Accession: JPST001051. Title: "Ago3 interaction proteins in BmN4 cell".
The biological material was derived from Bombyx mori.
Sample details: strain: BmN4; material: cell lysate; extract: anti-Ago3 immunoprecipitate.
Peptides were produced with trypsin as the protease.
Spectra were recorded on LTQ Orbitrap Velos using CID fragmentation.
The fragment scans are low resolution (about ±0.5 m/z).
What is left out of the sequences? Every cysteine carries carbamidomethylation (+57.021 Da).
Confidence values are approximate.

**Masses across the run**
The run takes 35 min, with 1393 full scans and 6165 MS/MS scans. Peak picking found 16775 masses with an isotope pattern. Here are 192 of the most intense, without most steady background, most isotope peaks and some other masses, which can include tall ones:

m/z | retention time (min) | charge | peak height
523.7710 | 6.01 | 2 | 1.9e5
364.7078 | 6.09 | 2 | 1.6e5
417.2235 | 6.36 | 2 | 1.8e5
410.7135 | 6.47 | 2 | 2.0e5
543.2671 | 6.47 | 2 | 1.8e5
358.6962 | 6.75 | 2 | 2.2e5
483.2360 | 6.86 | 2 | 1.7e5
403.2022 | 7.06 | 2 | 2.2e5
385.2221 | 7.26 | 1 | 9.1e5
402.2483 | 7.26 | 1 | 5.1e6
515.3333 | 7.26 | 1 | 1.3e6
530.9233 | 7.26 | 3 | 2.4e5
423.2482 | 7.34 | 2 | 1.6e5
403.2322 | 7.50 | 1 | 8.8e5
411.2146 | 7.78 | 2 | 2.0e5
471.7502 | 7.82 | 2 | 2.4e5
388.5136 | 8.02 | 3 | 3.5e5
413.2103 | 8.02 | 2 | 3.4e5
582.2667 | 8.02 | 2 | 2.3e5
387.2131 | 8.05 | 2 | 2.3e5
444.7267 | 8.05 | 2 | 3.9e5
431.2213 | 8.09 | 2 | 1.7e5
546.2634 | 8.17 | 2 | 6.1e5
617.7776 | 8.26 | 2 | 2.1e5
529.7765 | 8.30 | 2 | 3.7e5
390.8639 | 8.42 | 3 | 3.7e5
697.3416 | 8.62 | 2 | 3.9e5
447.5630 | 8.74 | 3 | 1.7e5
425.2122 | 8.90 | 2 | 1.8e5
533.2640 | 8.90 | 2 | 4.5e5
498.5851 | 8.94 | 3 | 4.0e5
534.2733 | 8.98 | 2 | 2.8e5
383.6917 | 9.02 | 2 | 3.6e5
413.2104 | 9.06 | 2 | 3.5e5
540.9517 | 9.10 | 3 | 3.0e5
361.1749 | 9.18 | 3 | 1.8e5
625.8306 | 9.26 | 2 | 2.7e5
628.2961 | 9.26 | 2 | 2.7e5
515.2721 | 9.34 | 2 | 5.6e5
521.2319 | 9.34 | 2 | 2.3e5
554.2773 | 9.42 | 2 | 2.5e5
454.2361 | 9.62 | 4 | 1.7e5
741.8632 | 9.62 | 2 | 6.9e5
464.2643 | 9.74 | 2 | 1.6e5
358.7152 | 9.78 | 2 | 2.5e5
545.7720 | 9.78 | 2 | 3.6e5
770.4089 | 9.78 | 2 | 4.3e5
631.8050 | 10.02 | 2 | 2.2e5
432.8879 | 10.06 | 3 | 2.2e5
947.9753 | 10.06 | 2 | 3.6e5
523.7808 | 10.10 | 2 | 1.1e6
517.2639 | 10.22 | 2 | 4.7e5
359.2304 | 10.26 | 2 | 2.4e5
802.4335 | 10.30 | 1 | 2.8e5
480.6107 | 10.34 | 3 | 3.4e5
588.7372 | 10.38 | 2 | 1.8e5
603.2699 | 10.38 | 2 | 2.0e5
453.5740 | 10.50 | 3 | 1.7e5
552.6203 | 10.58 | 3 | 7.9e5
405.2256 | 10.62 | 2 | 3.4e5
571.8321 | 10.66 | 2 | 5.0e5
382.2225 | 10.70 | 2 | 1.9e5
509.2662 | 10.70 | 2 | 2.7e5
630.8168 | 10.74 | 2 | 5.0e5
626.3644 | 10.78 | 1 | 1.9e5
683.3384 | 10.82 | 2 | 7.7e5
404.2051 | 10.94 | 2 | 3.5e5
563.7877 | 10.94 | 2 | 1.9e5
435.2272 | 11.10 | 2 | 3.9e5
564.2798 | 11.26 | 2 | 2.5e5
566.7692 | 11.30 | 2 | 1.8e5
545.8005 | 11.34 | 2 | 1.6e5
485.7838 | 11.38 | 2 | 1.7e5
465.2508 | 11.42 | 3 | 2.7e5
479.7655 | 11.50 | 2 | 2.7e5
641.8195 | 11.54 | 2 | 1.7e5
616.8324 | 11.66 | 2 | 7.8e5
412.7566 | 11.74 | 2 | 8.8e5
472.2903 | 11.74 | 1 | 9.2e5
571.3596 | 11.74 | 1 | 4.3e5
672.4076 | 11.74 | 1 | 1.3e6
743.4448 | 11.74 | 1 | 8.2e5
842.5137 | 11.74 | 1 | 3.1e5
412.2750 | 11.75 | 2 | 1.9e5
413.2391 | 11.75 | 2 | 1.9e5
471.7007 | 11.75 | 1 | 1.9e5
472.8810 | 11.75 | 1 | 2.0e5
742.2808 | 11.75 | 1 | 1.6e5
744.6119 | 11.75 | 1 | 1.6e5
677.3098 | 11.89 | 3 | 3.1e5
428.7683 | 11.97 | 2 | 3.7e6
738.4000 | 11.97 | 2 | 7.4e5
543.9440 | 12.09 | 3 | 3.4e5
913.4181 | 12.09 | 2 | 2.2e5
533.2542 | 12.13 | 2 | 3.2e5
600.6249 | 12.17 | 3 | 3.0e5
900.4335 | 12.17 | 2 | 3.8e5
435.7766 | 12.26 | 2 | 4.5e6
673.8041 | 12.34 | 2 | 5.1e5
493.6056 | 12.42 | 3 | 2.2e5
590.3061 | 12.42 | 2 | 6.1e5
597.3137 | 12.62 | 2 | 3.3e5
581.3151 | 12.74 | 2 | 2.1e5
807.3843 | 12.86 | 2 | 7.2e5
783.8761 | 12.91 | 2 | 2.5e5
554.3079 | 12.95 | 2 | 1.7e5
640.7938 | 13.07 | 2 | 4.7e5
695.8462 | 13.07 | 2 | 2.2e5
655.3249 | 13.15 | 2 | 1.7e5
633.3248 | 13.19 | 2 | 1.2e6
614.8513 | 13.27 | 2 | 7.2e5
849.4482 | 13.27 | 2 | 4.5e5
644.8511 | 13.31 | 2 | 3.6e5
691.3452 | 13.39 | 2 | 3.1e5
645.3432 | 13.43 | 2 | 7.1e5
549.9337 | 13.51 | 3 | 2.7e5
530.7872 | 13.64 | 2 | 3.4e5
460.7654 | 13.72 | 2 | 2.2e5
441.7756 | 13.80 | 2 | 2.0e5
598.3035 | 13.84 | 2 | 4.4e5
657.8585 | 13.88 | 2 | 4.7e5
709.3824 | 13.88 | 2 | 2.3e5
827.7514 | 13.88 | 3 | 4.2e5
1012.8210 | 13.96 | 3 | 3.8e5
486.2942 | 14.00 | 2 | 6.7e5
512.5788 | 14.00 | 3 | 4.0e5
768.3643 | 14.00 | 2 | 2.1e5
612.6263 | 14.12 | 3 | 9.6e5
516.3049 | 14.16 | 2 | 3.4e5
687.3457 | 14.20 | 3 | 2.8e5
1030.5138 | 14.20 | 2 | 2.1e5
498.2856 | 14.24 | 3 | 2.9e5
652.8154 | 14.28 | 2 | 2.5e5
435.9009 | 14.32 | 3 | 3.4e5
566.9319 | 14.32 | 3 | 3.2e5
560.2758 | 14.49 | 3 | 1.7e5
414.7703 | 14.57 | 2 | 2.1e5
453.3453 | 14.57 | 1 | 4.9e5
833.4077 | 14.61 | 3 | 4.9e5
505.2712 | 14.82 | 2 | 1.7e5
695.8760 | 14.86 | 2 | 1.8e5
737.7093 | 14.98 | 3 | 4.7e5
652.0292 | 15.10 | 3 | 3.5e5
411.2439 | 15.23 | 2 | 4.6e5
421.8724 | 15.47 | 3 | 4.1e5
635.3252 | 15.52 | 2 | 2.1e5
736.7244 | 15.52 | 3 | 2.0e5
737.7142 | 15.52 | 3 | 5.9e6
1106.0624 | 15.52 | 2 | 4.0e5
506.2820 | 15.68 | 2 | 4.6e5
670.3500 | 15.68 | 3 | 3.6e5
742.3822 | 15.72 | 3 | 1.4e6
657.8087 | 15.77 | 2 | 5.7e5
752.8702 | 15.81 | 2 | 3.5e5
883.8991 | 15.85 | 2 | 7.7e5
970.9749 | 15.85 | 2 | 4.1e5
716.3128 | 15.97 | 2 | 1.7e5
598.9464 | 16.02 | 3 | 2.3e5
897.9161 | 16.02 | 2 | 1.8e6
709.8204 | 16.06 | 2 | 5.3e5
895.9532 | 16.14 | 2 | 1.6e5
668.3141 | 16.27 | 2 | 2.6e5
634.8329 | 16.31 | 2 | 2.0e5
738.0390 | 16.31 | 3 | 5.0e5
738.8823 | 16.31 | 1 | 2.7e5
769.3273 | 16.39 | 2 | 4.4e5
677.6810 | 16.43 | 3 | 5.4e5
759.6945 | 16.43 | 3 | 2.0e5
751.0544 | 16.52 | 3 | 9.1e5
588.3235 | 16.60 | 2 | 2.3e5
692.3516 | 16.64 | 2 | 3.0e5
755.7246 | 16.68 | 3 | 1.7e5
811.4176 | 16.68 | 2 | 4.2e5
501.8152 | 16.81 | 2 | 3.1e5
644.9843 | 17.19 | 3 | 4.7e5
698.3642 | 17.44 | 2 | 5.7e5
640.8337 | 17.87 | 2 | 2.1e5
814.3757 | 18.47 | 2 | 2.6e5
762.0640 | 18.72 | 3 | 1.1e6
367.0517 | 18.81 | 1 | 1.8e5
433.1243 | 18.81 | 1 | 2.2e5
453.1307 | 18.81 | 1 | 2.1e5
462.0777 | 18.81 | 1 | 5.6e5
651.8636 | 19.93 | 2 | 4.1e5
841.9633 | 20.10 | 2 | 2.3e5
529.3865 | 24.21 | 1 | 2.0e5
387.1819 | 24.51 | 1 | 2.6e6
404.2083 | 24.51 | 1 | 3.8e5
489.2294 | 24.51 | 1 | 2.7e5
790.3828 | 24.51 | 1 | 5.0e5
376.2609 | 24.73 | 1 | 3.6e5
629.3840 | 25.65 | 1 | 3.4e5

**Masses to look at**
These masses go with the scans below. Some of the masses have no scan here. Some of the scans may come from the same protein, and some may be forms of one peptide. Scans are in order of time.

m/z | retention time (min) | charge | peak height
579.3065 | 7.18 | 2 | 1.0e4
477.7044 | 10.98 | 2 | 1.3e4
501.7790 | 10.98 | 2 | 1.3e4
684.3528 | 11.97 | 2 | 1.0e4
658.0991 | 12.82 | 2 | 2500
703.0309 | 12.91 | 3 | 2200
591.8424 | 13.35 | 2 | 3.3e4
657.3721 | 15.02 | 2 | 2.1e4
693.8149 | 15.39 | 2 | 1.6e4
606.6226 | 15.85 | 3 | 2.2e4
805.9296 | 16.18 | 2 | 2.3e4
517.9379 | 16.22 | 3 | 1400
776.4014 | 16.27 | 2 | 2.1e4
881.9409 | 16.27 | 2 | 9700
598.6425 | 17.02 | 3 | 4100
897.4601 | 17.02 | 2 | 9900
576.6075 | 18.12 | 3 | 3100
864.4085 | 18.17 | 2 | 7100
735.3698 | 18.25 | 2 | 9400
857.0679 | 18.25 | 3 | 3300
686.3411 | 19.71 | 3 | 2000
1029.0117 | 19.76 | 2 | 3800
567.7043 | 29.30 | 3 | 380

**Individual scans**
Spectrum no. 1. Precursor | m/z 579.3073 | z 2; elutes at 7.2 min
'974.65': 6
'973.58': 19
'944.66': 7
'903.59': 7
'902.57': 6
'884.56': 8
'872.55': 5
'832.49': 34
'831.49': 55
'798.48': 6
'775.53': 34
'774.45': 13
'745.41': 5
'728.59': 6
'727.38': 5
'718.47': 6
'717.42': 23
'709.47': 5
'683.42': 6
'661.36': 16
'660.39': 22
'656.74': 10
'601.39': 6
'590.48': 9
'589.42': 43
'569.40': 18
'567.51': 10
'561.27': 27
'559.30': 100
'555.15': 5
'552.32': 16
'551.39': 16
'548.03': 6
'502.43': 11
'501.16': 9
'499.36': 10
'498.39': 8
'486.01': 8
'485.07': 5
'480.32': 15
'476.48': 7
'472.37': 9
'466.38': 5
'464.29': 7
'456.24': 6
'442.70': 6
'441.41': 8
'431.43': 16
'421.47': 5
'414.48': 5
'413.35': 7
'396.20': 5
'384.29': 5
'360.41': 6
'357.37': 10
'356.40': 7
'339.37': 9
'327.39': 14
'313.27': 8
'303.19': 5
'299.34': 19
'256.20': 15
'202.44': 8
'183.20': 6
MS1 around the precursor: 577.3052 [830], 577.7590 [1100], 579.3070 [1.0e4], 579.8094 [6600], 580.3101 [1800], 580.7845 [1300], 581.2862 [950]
Interpretation: LAAAGGGASAAGGAR - firm, 99%
Ions assigned: 256.20 b3 | 299.34 a4 | 303.19 y3 | 327.39 b4 | 356.40 a5 | 360.41 y4 | 384.29 b5 | 431.43 y5 | 441.41 b6 | 480.32 b7-18 | 498.39 b7 | 502.43 y6 | 551.39 b8-18 | 569.40 b8 | 589.42 y7 | 590.48 y7 M+1 | 660.39 y8 | 709.47 b10-18 | 717.42 y9 | 718.47 y9 M+1 | 727.38 b10 | 774.45 y10 | 798.48 b11 | 831.49 y11 | 832.49 y11 M+1 | 884.56 y12-18 or a13 | 902.57 y12 | 973.58 y13 | 974.65 y13 M+1

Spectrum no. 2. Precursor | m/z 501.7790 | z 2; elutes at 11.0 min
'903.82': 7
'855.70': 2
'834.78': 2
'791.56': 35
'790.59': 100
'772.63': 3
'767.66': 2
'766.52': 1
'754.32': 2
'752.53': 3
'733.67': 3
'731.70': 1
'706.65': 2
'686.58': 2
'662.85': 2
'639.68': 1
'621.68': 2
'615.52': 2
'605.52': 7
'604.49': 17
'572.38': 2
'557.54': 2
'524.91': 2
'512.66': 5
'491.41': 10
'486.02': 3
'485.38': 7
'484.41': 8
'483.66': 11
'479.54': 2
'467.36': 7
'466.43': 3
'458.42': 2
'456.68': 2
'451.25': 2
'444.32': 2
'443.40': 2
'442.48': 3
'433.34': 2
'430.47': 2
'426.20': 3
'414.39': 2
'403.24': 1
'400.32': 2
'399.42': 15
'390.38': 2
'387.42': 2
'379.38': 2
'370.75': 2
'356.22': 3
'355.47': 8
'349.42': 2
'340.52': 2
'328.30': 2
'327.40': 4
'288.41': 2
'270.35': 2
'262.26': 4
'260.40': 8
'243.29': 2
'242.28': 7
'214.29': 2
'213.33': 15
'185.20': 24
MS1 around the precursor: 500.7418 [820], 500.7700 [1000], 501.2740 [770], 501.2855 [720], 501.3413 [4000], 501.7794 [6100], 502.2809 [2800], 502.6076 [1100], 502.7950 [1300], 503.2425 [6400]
Interpretation: VLGELTQDK - firm, 99%
Ions assigned: 185.20 a2 | 213.33 b2 | 242.28 a3 | 262.26 y2 | 390.38 y3 | 399.42 b4 | 400.32 b4 M+1 | 491.41 y4 | 604.49 y5 | 605.52 y5 M+1 | 733.67 y6 | 772.63 y7-18 | 790.59 y7 | 791.56 y7 M+1

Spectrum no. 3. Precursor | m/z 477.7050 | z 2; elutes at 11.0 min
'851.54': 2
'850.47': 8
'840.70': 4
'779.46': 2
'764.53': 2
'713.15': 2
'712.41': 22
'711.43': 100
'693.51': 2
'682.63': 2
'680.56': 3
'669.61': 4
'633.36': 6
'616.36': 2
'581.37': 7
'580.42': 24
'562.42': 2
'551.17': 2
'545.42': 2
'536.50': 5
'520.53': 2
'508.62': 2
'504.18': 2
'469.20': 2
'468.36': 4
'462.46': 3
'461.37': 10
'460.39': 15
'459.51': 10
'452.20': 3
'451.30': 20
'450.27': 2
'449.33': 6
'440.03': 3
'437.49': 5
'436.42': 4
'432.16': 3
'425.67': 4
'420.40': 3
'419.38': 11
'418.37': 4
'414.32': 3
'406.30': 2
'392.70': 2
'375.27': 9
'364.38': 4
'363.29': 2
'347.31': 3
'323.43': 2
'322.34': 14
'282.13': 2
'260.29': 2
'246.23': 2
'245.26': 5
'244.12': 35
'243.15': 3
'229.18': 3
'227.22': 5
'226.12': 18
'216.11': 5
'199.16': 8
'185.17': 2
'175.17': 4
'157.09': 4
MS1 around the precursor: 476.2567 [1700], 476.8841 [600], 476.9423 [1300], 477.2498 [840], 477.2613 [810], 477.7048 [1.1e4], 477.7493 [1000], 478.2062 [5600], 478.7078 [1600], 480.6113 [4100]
Interpretation: NEMEEFR - firm, 99%
Ions assigned: 175.17 y1 | 226.12 b2-18 | 244.12 b2 | 322.34 y2 | 347.31 a3 | 375.27 b3 | 451.30 y3 | 452.20 y3 M+1 | 562.42 y4-18 | 580.42 y4 | 581.37 y4 M+1 | 616.36 b5-17 | 633.36 b5 | 711.43 y5 | 712.41 y5 M+1

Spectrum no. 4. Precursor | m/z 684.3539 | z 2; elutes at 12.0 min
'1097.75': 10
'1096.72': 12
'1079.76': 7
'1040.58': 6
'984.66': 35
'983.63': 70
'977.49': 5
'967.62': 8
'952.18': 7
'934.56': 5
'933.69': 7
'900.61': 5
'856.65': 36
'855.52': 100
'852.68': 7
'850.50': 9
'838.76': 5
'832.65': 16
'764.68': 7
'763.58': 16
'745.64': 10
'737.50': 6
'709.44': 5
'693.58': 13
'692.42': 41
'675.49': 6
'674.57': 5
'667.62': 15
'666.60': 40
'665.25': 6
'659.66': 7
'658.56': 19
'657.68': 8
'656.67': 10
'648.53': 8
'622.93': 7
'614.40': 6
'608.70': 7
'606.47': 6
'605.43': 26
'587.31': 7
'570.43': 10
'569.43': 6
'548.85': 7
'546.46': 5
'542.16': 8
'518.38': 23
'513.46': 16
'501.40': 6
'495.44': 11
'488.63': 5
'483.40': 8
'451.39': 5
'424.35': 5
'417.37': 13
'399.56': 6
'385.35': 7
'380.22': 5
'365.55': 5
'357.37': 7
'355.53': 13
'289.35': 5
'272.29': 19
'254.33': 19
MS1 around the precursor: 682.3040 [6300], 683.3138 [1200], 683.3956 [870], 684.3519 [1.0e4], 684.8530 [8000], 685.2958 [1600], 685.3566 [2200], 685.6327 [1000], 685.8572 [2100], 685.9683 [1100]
Interpretation: ASILQYSSTQNR - firm, 99%
Ions assigned: 254.33 b3-18 | 272.29 b3 | 289.35 y2 | 357.37 a4 | 385.35 b4 | 417.37 y3 | 483.40 y8-18(2+) | 495.44 b5-18 | 501.40 y4-17 | 513.46 b5 | 518.38 y4 | 548.85 y9(2+) | 587.31 y5-18 | 605.43 y5 | 606.47 y5 M+1 | 648.53 a6 | 658.56 b6-18 | 659.66 b6-18 M+1 | 692.42 y6 | 693.58 y6 M+1 | 763.58 b7 | 764.68 b7 M+1 | 850.50 b8 | 855.52 y7 | 856.65 y7 M+1 | 933.69 b9-18 | 983.63 y8 | 984.66 y8 M+1 | 1096.72 y9 | 1097.75 y9 M+1

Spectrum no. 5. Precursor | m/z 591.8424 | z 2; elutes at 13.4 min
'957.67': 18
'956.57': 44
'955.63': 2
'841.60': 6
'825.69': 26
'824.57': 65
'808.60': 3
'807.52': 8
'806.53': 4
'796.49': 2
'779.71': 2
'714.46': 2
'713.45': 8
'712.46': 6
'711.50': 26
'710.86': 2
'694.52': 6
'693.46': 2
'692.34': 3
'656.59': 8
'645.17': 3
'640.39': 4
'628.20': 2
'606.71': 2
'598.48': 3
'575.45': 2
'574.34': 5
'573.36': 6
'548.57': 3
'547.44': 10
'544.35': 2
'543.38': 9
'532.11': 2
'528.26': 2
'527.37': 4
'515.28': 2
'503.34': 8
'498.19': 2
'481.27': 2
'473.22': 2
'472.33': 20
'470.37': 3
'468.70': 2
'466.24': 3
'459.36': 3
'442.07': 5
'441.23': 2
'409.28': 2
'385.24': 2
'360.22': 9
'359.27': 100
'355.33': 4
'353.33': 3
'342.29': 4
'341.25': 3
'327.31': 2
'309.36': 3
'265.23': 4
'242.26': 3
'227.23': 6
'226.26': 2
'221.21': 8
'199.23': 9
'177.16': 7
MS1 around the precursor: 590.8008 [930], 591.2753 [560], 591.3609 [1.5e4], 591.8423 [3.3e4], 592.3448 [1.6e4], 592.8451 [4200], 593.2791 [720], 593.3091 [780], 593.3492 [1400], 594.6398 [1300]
Interpretation: IIDQGLAIPDK - firm, 99%
Ions assigned: 199.23 a2 | 227.23 b2 | 341.25 y3-18 | 342.29 b3 | 359.27 y3 | 360.22 y3 M+1 | 470.37 b4 | 472.33 y4 | 473.22 y4 M+1 | 527.37 b5 | 528.26 b5 M+1 | 543.38 y5 | 544.35 y5 M+1 | 640.39 b6 | 656.59 y6 | 694.52 b7-17 | 711.50 b7 | 712.46 b7 M+1 | 713.45 y7 | 714.46 y7 M+1 | 806.53 b8-18 | 807.52 b8-17 | 808.60 b8-17 M+1 | 824.57 b8 | 825.69 b8 M+1 | 841.60 y8 | 956.57 y9 | 957.67 y9 M+1

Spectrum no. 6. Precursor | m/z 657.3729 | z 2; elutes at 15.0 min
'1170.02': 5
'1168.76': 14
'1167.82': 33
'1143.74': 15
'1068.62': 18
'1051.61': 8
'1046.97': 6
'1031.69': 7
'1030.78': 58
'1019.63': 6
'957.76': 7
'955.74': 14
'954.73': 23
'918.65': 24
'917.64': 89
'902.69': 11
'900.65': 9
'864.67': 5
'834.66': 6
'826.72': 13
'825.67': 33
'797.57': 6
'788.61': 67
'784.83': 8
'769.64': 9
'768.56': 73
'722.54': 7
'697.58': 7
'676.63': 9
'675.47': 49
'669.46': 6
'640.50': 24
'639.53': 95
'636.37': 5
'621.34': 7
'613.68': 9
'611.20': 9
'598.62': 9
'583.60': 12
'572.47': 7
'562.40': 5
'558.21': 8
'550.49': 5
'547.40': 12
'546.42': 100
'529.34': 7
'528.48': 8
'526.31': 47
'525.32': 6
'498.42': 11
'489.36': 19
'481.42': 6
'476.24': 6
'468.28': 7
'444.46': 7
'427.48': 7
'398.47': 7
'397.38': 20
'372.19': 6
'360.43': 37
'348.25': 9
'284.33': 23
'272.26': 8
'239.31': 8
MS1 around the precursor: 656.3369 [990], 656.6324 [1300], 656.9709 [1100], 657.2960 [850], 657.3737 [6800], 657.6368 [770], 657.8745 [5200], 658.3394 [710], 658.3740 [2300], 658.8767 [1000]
Interpretation: AVILEIEGENVK - firm, 99%
Ions assigned: 284.33 b3 | 360.43 y3 | 397.38 b4 | 398.47 b4 M+1 | 489.36 y4 | 498.42 a5 | 526.31 b5 | 528.48 y5-18 | 546.42 y5 | 547.40 y5 M+1 | 572.47 y10(2+) | 639.53 b6 | 640.50 b6 M+1 | 675.47 y6 | 676.63 y6 M+1 | 768.56 b7 | 769.64 b7 M+1 | 788.61 y7 | 797.57 a8 | 825.67 b8 | 826.72 b8 M+1 | 900.65 y8-17 | 917.64 y8 | 918.65 y8 M+1 | 954.73 b9 | 955.74 b9 M+1 | 1030.78 y9 | 1031.69 y9 M+1 | 1051.61 b10-17 | 1068.62 b10 | 1143.74 y10 | 1167.82 b11 | 1168.76 b11 M+1

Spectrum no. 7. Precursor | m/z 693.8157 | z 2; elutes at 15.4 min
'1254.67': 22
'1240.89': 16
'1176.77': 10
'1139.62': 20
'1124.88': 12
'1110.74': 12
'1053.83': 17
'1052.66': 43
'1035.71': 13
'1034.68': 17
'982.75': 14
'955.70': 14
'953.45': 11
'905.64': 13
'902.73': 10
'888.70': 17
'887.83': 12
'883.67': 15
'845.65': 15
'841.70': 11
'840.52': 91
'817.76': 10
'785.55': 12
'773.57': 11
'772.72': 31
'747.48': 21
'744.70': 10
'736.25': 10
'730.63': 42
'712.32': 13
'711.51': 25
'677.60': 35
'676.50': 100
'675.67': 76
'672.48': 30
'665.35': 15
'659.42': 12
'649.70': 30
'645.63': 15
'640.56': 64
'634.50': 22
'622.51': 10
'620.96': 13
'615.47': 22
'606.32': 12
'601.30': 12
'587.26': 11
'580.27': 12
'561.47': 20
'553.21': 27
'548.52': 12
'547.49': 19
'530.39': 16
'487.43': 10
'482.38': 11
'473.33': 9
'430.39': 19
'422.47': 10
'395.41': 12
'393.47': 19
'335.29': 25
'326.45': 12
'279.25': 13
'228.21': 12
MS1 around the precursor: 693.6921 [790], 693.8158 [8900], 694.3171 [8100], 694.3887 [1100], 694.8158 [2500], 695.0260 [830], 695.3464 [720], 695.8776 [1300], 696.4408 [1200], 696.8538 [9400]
Interpretation: NTAFLEASAFSDN - firm, 99%
Ions assigned: 335.29 y3 | 482.38 y4 | 530.39 b5-17 | 547.49 b5 | 640.56 y6 | 659.42 b6-17 | 676.50 b6 | 677.60 b6 M+1 | 711.51 y7 | 712.32 y7 M+1 | 747.48 b7 | 840.52 y8 | 841.70 y8 M+1 | 905.64 b9 | 953.45 y9 | 1034.68 b10-18 | 1035.71 b10-18 M+1 | 1052.66 b10 | 1053.83 b10 M+1 | 1139.62 b11 | 1254.67 b12

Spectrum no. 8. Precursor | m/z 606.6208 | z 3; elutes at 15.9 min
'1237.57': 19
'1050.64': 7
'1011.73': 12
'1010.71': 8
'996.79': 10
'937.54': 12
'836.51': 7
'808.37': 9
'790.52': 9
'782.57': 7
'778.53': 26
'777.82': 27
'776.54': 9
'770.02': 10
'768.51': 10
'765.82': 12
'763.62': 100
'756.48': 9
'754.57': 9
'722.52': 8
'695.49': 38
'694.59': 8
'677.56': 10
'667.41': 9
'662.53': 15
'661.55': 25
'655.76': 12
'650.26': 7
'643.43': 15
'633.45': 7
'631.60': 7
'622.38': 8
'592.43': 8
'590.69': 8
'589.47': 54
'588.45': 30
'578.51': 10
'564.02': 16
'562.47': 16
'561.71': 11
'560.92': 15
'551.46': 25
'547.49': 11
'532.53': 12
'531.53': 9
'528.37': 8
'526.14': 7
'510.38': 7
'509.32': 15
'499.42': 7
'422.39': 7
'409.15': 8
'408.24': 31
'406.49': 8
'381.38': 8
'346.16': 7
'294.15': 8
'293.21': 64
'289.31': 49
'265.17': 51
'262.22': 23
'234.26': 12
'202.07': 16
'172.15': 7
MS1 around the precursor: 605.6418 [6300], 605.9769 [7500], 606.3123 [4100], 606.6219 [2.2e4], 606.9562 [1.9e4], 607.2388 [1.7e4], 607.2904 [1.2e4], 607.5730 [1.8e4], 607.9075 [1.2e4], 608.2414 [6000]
Interpretation: YEDTWLELHVQDNR - firm, 99%
Ions assigned: 265.17 a2 | 289.31 y2 | 293.21 b2 | 408.24 b3 | 409.15 b3 M+1 | 509.32 b4 | 526.14 b8(2+) | 562.47 y9(2+) | 631.60 y5 | 655.76 y10(2+) | 667.41 a5 | 695.49 b5 | 754.57 y12-18(2+) | 756.48 b12-18(2+) | 763.62 y12(2+) | 765.82 b12(2+) | 768.51 y6 | 790.52 b6-18 | 808.37 b6 | 937.54 b7 | 1010.71 y8 | 1050.64 b8

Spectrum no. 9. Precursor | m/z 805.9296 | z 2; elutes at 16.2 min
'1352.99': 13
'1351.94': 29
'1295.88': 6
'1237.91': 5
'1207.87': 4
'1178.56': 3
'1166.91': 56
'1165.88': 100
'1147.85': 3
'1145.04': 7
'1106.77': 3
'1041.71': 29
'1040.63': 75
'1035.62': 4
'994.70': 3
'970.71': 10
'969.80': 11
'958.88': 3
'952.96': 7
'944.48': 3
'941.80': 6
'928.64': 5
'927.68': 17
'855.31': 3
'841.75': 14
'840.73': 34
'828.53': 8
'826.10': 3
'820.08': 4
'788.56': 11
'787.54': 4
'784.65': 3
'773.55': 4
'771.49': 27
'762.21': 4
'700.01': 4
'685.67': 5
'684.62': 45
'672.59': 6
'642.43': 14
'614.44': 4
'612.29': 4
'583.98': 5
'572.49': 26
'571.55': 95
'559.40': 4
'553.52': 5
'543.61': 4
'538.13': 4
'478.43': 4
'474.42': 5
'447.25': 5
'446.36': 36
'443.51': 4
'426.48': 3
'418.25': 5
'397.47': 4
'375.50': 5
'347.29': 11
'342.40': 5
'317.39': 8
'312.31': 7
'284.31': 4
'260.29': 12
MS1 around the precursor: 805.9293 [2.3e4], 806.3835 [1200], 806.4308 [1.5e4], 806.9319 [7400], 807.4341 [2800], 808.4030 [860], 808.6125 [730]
Interpretation: VCGEPVEGVIPVDLK - firm, 99%
Ions assigned: 260.29 b2 or y2 | 317.39 b3 | 375.50 y3 | 446.36 b4 | 447.25 b4 M+1 | 474.42 y4 | 553.52 y5-18 | 571.55 y5 | 572.49 y5 M+1 | 614.44 a6 | 642.43 b6 | 684.62 y6 | 685.67 y6 M+1 | 771.49 b7 | 828.53 b8 | 840.73 y8 | 841.75 y8 M+1 | 927.68 b9 | 928.64 b9 M+1 | 969.80 y9 | 1040.63 b10 | 1041.71 b10 M+1 | 1147.85 y11-18 | 1165.88 y11 | 1166.91 y11 M+1 | 1351.94 y13 | 1352.99 y13 M+1

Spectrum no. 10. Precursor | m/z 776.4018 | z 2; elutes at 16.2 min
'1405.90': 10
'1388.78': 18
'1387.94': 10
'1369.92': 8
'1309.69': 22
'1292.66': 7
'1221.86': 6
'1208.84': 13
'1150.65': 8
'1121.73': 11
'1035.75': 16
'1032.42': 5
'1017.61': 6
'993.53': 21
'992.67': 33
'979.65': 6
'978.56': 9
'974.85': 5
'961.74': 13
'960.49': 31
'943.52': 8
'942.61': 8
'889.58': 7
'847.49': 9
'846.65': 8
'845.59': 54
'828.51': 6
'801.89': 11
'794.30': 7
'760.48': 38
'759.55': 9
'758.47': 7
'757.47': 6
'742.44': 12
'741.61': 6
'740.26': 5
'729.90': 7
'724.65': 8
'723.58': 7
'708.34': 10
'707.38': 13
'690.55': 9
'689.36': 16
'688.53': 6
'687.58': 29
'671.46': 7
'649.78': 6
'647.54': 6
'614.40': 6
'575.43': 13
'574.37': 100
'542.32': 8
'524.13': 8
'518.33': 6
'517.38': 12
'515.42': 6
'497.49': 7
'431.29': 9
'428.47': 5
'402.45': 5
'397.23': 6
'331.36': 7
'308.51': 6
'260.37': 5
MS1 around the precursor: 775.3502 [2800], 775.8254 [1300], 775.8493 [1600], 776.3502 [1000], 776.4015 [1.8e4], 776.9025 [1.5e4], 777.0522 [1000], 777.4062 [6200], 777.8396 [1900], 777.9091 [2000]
Interpretation: ELTSEFASIGDAAIK - firm, 98%
Ions assigned: 260.37 y2 | 331.36 y3 | 402.45 y4 | 431.29 b4 | 517.38 y5 | 542.32 b5-18 | 574.37 y6 | 575.43 y6 M+1 | 687.58 y7 | 688.53 y7 M+1 | 689.36 b6-18 | 690.55 b6-18 M+1 | 707.38 b6 | 757.47 y8-17 | 760.48 b7-18 | 828.51 y9-17 | 845.59 y9 | 846.65 y9 M+1 | 847.49 b8-18 | 960.49 b9-18 | 978.56 b9 | 979.65 b9 M+1 | 992.67 y10 | 993.53 y10 M+1 | 1017.61 b10-18 | 1035.75 b10 | 1121.73 y11 | 1150.65 b11 | 1208.84 y12 | 1221.86 b12 | 1309.69 y13 | 1387.94 b14-18 | 1405.90 b14 or y14-17

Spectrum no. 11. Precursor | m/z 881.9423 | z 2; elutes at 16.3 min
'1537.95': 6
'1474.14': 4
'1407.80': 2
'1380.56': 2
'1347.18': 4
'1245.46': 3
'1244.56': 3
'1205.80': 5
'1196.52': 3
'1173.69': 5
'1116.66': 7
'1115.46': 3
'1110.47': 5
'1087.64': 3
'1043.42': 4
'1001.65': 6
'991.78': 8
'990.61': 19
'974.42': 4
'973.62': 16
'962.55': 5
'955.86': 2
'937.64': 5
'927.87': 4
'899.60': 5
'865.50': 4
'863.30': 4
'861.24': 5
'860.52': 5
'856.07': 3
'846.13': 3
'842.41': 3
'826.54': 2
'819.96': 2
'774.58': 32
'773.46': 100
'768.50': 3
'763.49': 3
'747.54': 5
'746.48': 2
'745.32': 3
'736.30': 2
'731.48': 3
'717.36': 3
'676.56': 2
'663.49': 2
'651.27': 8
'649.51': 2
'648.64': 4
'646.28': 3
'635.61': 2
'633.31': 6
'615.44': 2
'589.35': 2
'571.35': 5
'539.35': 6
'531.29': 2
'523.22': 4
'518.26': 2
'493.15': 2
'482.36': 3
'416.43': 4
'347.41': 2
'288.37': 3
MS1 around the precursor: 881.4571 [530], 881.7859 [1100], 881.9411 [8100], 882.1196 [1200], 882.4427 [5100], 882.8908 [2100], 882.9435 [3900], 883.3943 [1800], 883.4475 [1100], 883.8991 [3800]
Interpretation: IIEYENDIPCVELR - firm, 99%
Ions assigned: 288.37 y2 | 676.56 y5 | 745.32 b6-17 | 773.46 y6 | 774.58 y6 M+1 | 860.52 b7-17 | 962.55 a8 | 973.62 b8-17 | 974.42 b8-17 M+1 | 990.61 b8 | 991.78 b8 M+1 | 1001.65 y8 | 1087.64 b9 | 1244.56 y10 | 1245.46 y10 M+1 | 1407.80 y11

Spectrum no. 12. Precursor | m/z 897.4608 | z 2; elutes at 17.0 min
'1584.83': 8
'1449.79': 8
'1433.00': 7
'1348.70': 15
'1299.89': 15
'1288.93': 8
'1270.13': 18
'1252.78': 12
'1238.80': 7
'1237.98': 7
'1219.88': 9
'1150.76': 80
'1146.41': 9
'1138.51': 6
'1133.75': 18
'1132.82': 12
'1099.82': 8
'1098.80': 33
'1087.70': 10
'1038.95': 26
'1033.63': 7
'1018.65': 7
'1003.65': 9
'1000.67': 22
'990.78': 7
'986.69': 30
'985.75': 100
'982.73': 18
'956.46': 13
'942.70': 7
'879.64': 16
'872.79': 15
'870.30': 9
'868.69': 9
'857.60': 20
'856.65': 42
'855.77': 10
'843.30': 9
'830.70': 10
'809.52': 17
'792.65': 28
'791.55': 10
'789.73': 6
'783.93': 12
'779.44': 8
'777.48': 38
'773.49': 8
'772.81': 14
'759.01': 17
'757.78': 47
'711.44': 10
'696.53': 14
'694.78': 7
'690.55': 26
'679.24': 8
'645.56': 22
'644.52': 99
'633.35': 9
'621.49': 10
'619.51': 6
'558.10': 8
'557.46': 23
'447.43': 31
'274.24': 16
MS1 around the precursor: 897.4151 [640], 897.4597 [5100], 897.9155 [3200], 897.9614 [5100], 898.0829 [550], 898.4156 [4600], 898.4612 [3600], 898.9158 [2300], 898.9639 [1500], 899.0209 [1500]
Interpretation: FVDYGNIEVISPADVR - firm, 99%
Ions assigned: 274.24 y2 | 557.46 y5 | 644.52 y6 | 645.56 y6 M+1 | 696.53 b6 | 757.78 y7 | 791.55 b7-18 | 792.65 b7-17 | 809.52 b7 | 856.65 y8 | 857.60 y8 M+1 | 985.75 y9 | 986.69 y9 M+1 | 1098.80 y10 | 1099.82 y10 M+1 | 1132.82 b10-18 | 1133.75 b10-17 | 1150.76 b10 | 1237.98 b11 | 1252.78 y12-17 | 1433.00 y13

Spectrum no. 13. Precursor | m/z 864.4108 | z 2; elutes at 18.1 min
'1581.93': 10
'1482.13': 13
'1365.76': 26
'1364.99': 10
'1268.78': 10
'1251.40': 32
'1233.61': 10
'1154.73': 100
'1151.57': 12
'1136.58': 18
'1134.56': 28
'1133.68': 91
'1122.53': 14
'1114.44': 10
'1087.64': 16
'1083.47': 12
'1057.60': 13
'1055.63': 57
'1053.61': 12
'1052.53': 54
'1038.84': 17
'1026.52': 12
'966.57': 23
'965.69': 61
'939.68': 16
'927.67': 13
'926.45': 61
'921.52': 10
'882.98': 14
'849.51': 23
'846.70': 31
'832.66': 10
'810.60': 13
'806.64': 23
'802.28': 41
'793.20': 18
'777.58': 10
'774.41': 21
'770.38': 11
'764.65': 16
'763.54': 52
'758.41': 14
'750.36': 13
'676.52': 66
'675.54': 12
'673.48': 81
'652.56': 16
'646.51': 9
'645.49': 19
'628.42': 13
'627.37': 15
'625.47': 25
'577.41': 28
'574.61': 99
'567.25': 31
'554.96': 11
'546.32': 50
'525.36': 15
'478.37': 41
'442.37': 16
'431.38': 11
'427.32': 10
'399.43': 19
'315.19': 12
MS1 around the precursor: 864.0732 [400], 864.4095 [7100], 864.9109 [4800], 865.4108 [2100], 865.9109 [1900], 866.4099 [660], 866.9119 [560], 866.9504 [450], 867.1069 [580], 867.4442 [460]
Interpretation: DMVDLVEYSVVDDTK - firm, 99%
Ions assigned: 478.37 y4 | 577.41 y5 | 645.49 a6 | 673.48 b6 | 676.52 y6 | 763.54 y7 | 764.65 y7 M+1 | 926.45 y8 | 965.69 b8 | 966.57 b8 M+1 | 1052.53 b9 | 1053.61 b9 M+1 | 1055.63 y9 | 1133.68 b10-18 | 1134.56 b10-18 M+1 | 1151.57 b10 | 1154.73 y10 | 1365.76 b12 | 1581.93 b14

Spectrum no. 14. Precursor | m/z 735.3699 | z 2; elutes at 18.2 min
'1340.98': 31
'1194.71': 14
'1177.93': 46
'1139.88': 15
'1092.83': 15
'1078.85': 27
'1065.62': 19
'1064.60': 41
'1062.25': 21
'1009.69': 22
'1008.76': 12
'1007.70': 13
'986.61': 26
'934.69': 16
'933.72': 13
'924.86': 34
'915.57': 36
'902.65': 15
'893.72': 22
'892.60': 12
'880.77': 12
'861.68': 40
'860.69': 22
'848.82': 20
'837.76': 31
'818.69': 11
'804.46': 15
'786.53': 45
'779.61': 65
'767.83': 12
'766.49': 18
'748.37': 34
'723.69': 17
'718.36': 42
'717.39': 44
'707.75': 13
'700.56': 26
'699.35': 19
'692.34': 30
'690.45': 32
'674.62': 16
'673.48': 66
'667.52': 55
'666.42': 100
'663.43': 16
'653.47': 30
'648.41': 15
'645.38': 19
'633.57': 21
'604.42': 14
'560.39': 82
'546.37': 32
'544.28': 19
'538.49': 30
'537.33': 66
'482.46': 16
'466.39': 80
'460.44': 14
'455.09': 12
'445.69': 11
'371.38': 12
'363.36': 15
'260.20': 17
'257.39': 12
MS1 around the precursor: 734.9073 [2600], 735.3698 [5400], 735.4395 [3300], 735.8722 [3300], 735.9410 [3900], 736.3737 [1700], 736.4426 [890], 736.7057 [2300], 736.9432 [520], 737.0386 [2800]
Interpretation: EYLGDLLEAYQR - firm, 99%
Ions assigned: 466.39 y3 | 537.33 y4 | 538.49 y4 M+1 | 560.39 b5-18 | 648.41 y5-18 | 666.42 y5 | 667.52 y5 M+1 | 673.48 b6-18 | 674.62 b6-18 M+1 | 779.61 y6 | 786.53 b7-18 | 804.46 b7 | 892.60 y7 | 915.57 b8-18 | 933.72 b8 | 986.61 b9-18 | 1007.70 y8 | 1064.60 y9 | 1065.62 y9 M+1 | 1177.93 y10 | 1340.98 y11

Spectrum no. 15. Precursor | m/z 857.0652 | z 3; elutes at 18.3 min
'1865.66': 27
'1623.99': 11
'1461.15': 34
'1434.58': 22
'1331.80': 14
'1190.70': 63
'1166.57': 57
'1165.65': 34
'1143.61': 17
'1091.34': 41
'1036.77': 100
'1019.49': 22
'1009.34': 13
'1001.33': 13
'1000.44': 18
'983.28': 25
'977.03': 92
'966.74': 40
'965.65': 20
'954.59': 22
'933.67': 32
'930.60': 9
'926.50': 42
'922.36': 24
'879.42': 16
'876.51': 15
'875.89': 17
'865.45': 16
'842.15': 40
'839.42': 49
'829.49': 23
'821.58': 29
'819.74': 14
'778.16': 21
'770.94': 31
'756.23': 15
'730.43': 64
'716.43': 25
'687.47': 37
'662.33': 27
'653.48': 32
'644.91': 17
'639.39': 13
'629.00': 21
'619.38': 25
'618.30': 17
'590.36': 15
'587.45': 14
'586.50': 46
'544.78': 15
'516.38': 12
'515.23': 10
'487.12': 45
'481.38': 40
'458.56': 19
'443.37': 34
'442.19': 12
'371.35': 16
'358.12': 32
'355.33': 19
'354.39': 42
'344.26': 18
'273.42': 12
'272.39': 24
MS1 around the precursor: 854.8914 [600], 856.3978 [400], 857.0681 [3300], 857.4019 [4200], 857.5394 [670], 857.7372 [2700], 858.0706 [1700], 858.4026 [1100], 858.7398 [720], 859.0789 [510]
Interpretation: DNQLFSFLAEGEQAGSTSTAGDAPR - good, 95%
Ions assigned: 272.39 y2 | 344.26 y7(2+) | 358.12 b3 | 458.56 y4 | 515.23 y5 | 586.50 y6 | 587.45 y6 M+1 | 590.36 a5 | 618.30 b5 | 687.47 y7 | 965.65 b8 | 1019.49 y11 | 1036.77 b9 | 1165.65 b10

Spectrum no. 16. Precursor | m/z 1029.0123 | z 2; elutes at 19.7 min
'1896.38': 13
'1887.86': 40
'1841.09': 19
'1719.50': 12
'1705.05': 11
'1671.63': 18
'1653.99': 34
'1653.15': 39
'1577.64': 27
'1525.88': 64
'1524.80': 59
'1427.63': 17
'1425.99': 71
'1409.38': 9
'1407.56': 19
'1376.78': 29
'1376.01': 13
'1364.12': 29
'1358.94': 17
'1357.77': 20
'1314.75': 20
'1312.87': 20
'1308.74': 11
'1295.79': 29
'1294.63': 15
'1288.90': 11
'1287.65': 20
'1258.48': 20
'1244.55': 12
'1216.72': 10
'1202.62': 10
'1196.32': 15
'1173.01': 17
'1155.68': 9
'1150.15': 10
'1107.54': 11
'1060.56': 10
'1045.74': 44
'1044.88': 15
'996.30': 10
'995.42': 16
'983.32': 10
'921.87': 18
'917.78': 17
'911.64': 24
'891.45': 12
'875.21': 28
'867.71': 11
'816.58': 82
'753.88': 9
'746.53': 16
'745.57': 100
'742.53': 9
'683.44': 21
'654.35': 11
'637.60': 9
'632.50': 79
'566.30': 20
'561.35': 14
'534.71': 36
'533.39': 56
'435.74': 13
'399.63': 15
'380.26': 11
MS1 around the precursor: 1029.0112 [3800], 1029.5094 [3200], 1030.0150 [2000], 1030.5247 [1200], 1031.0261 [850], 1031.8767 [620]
Interpretation: AVSFYDSDQDLALVADLSK - firm, 99%
Ions assigned: 533.39 y5 | 632.50 y6 | 683.44 b6 | 742.53 a7 | 745.57 y7 | 746.53 y7 M+1 | 816.58 y8 | 911.64 y9-18 | 1287.65 y12 | 1294.63 b12-18 | 1357.77 y13-17 | 1358.94 y13-17 M+1 | 1524.80 b14 | 1525.88 b14 M+1 | 1653.15 y15 | 1653.99 y15 M+1

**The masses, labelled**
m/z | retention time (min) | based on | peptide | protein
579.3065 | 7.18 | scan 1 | LAAAGGGASAAGGAR | DZF domain-containing protein (A0A8R2HN63)
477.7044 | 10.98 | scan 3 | NEMEEFR | RING finger protein 17 (A0A8R2AQT8)
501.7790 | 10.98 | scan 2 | VLGELTQDK | Tudor domain-containing protein 1 (A0A8R2DK79)
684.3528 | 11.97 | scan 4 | ASILQYSSTQNR | RING finger protein 17 (A0A8R2AQT8)
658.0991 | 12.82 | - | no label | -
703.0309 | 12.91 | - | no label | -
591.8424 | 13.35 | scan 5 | IIDQGLAIPDK | RING finger protein 17 (A0A8R2AQT8)
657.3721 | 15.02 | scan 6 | AVILEIEGENVK | RING finger protein 17 (A0A8R2AQT8)
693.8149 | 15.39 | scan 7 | NTAFLEASAFSDN | RING finger protein 17 (A0A8R2AQT8)
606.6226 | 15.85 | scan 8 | YEDTWLELHVQDNR | RING finger protein 17 (A0A8R2AQT8)
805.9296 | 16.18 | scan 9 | VCGEPVEGVIPVDLK | RING finger protein 17 (A0A8R2AQT8)
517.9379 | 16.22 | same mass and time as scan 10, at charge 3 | ELTSEFASIGDAAIK | RING finger protein 17 (A0A8R2AQT8)
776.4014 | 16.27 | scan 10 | ELTSEFASIGDAAIK | RING finger protein 17 (A0A8R2AQT8)
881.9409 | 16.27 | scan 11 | IIEYENDIPCVELR | RING finger protein 17 (A0A8R2AQT8)
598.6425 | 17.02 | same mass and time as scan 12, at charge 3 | FVDYGNIEVISPADVR | RING finger protein 17 (A0A8R2AQT8)
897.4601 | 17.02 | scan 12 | FVDYGNIEVISPADVR | RING finger protein 17 (A0A8R2AQT8)
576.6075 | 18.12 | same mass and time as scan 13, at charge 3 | DMVDLVEYSVVDDTK | Tudor domain-containing protein 1 (A0A8R2DK79)
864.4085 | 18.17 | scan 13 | DMVDLVEYSVVDDTK | Tudor domain-containing protein 1 (A0A8R2DK79)
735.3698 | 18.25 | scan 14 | EYLGDLLEAYQR | RING finger protein 17 (A0A8R2AQT8)
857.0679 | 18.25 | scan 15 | DNQLFSFLAEGEQAGSTSTAGDAPR | DZF domain-containing protein (A0A8R2HN63)
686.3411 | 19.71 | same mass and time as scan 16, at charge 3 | AVSFYDSDQDLALVADLSK | BmVLG
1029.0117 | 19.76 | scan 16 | AVSFYDSDQDLALVADLSK | BmVLG
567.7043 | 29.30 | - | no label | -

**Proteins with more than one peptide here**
- Scans 1 and 15: 2 peptides of DZF domain-containing protein (A0A8R2HN63). These scans cover residues 280-294 and 621-645 of its 942 residues.
- Scans 2 and 13: 2 peptides of Tudor domain-containing protein 1 (A0A8R2DK79). These scans cover residues 648-656 and 690-704 of its 712 residues.
- Scans 3, 4, 5, 6, 7, 8, 9, 10, 11, 12 and 14: 11 peptides of RING finger protein 17 (A0A8R2AQT8). These scans cover residues 862-875, 1037-1048, 1067-1081, 1101-1112, 1155-1165, 1396-1410, 1509-1515, 1580-1591, 1596-1611, 1661-1674 and 1688-1700 of its 1700 residues.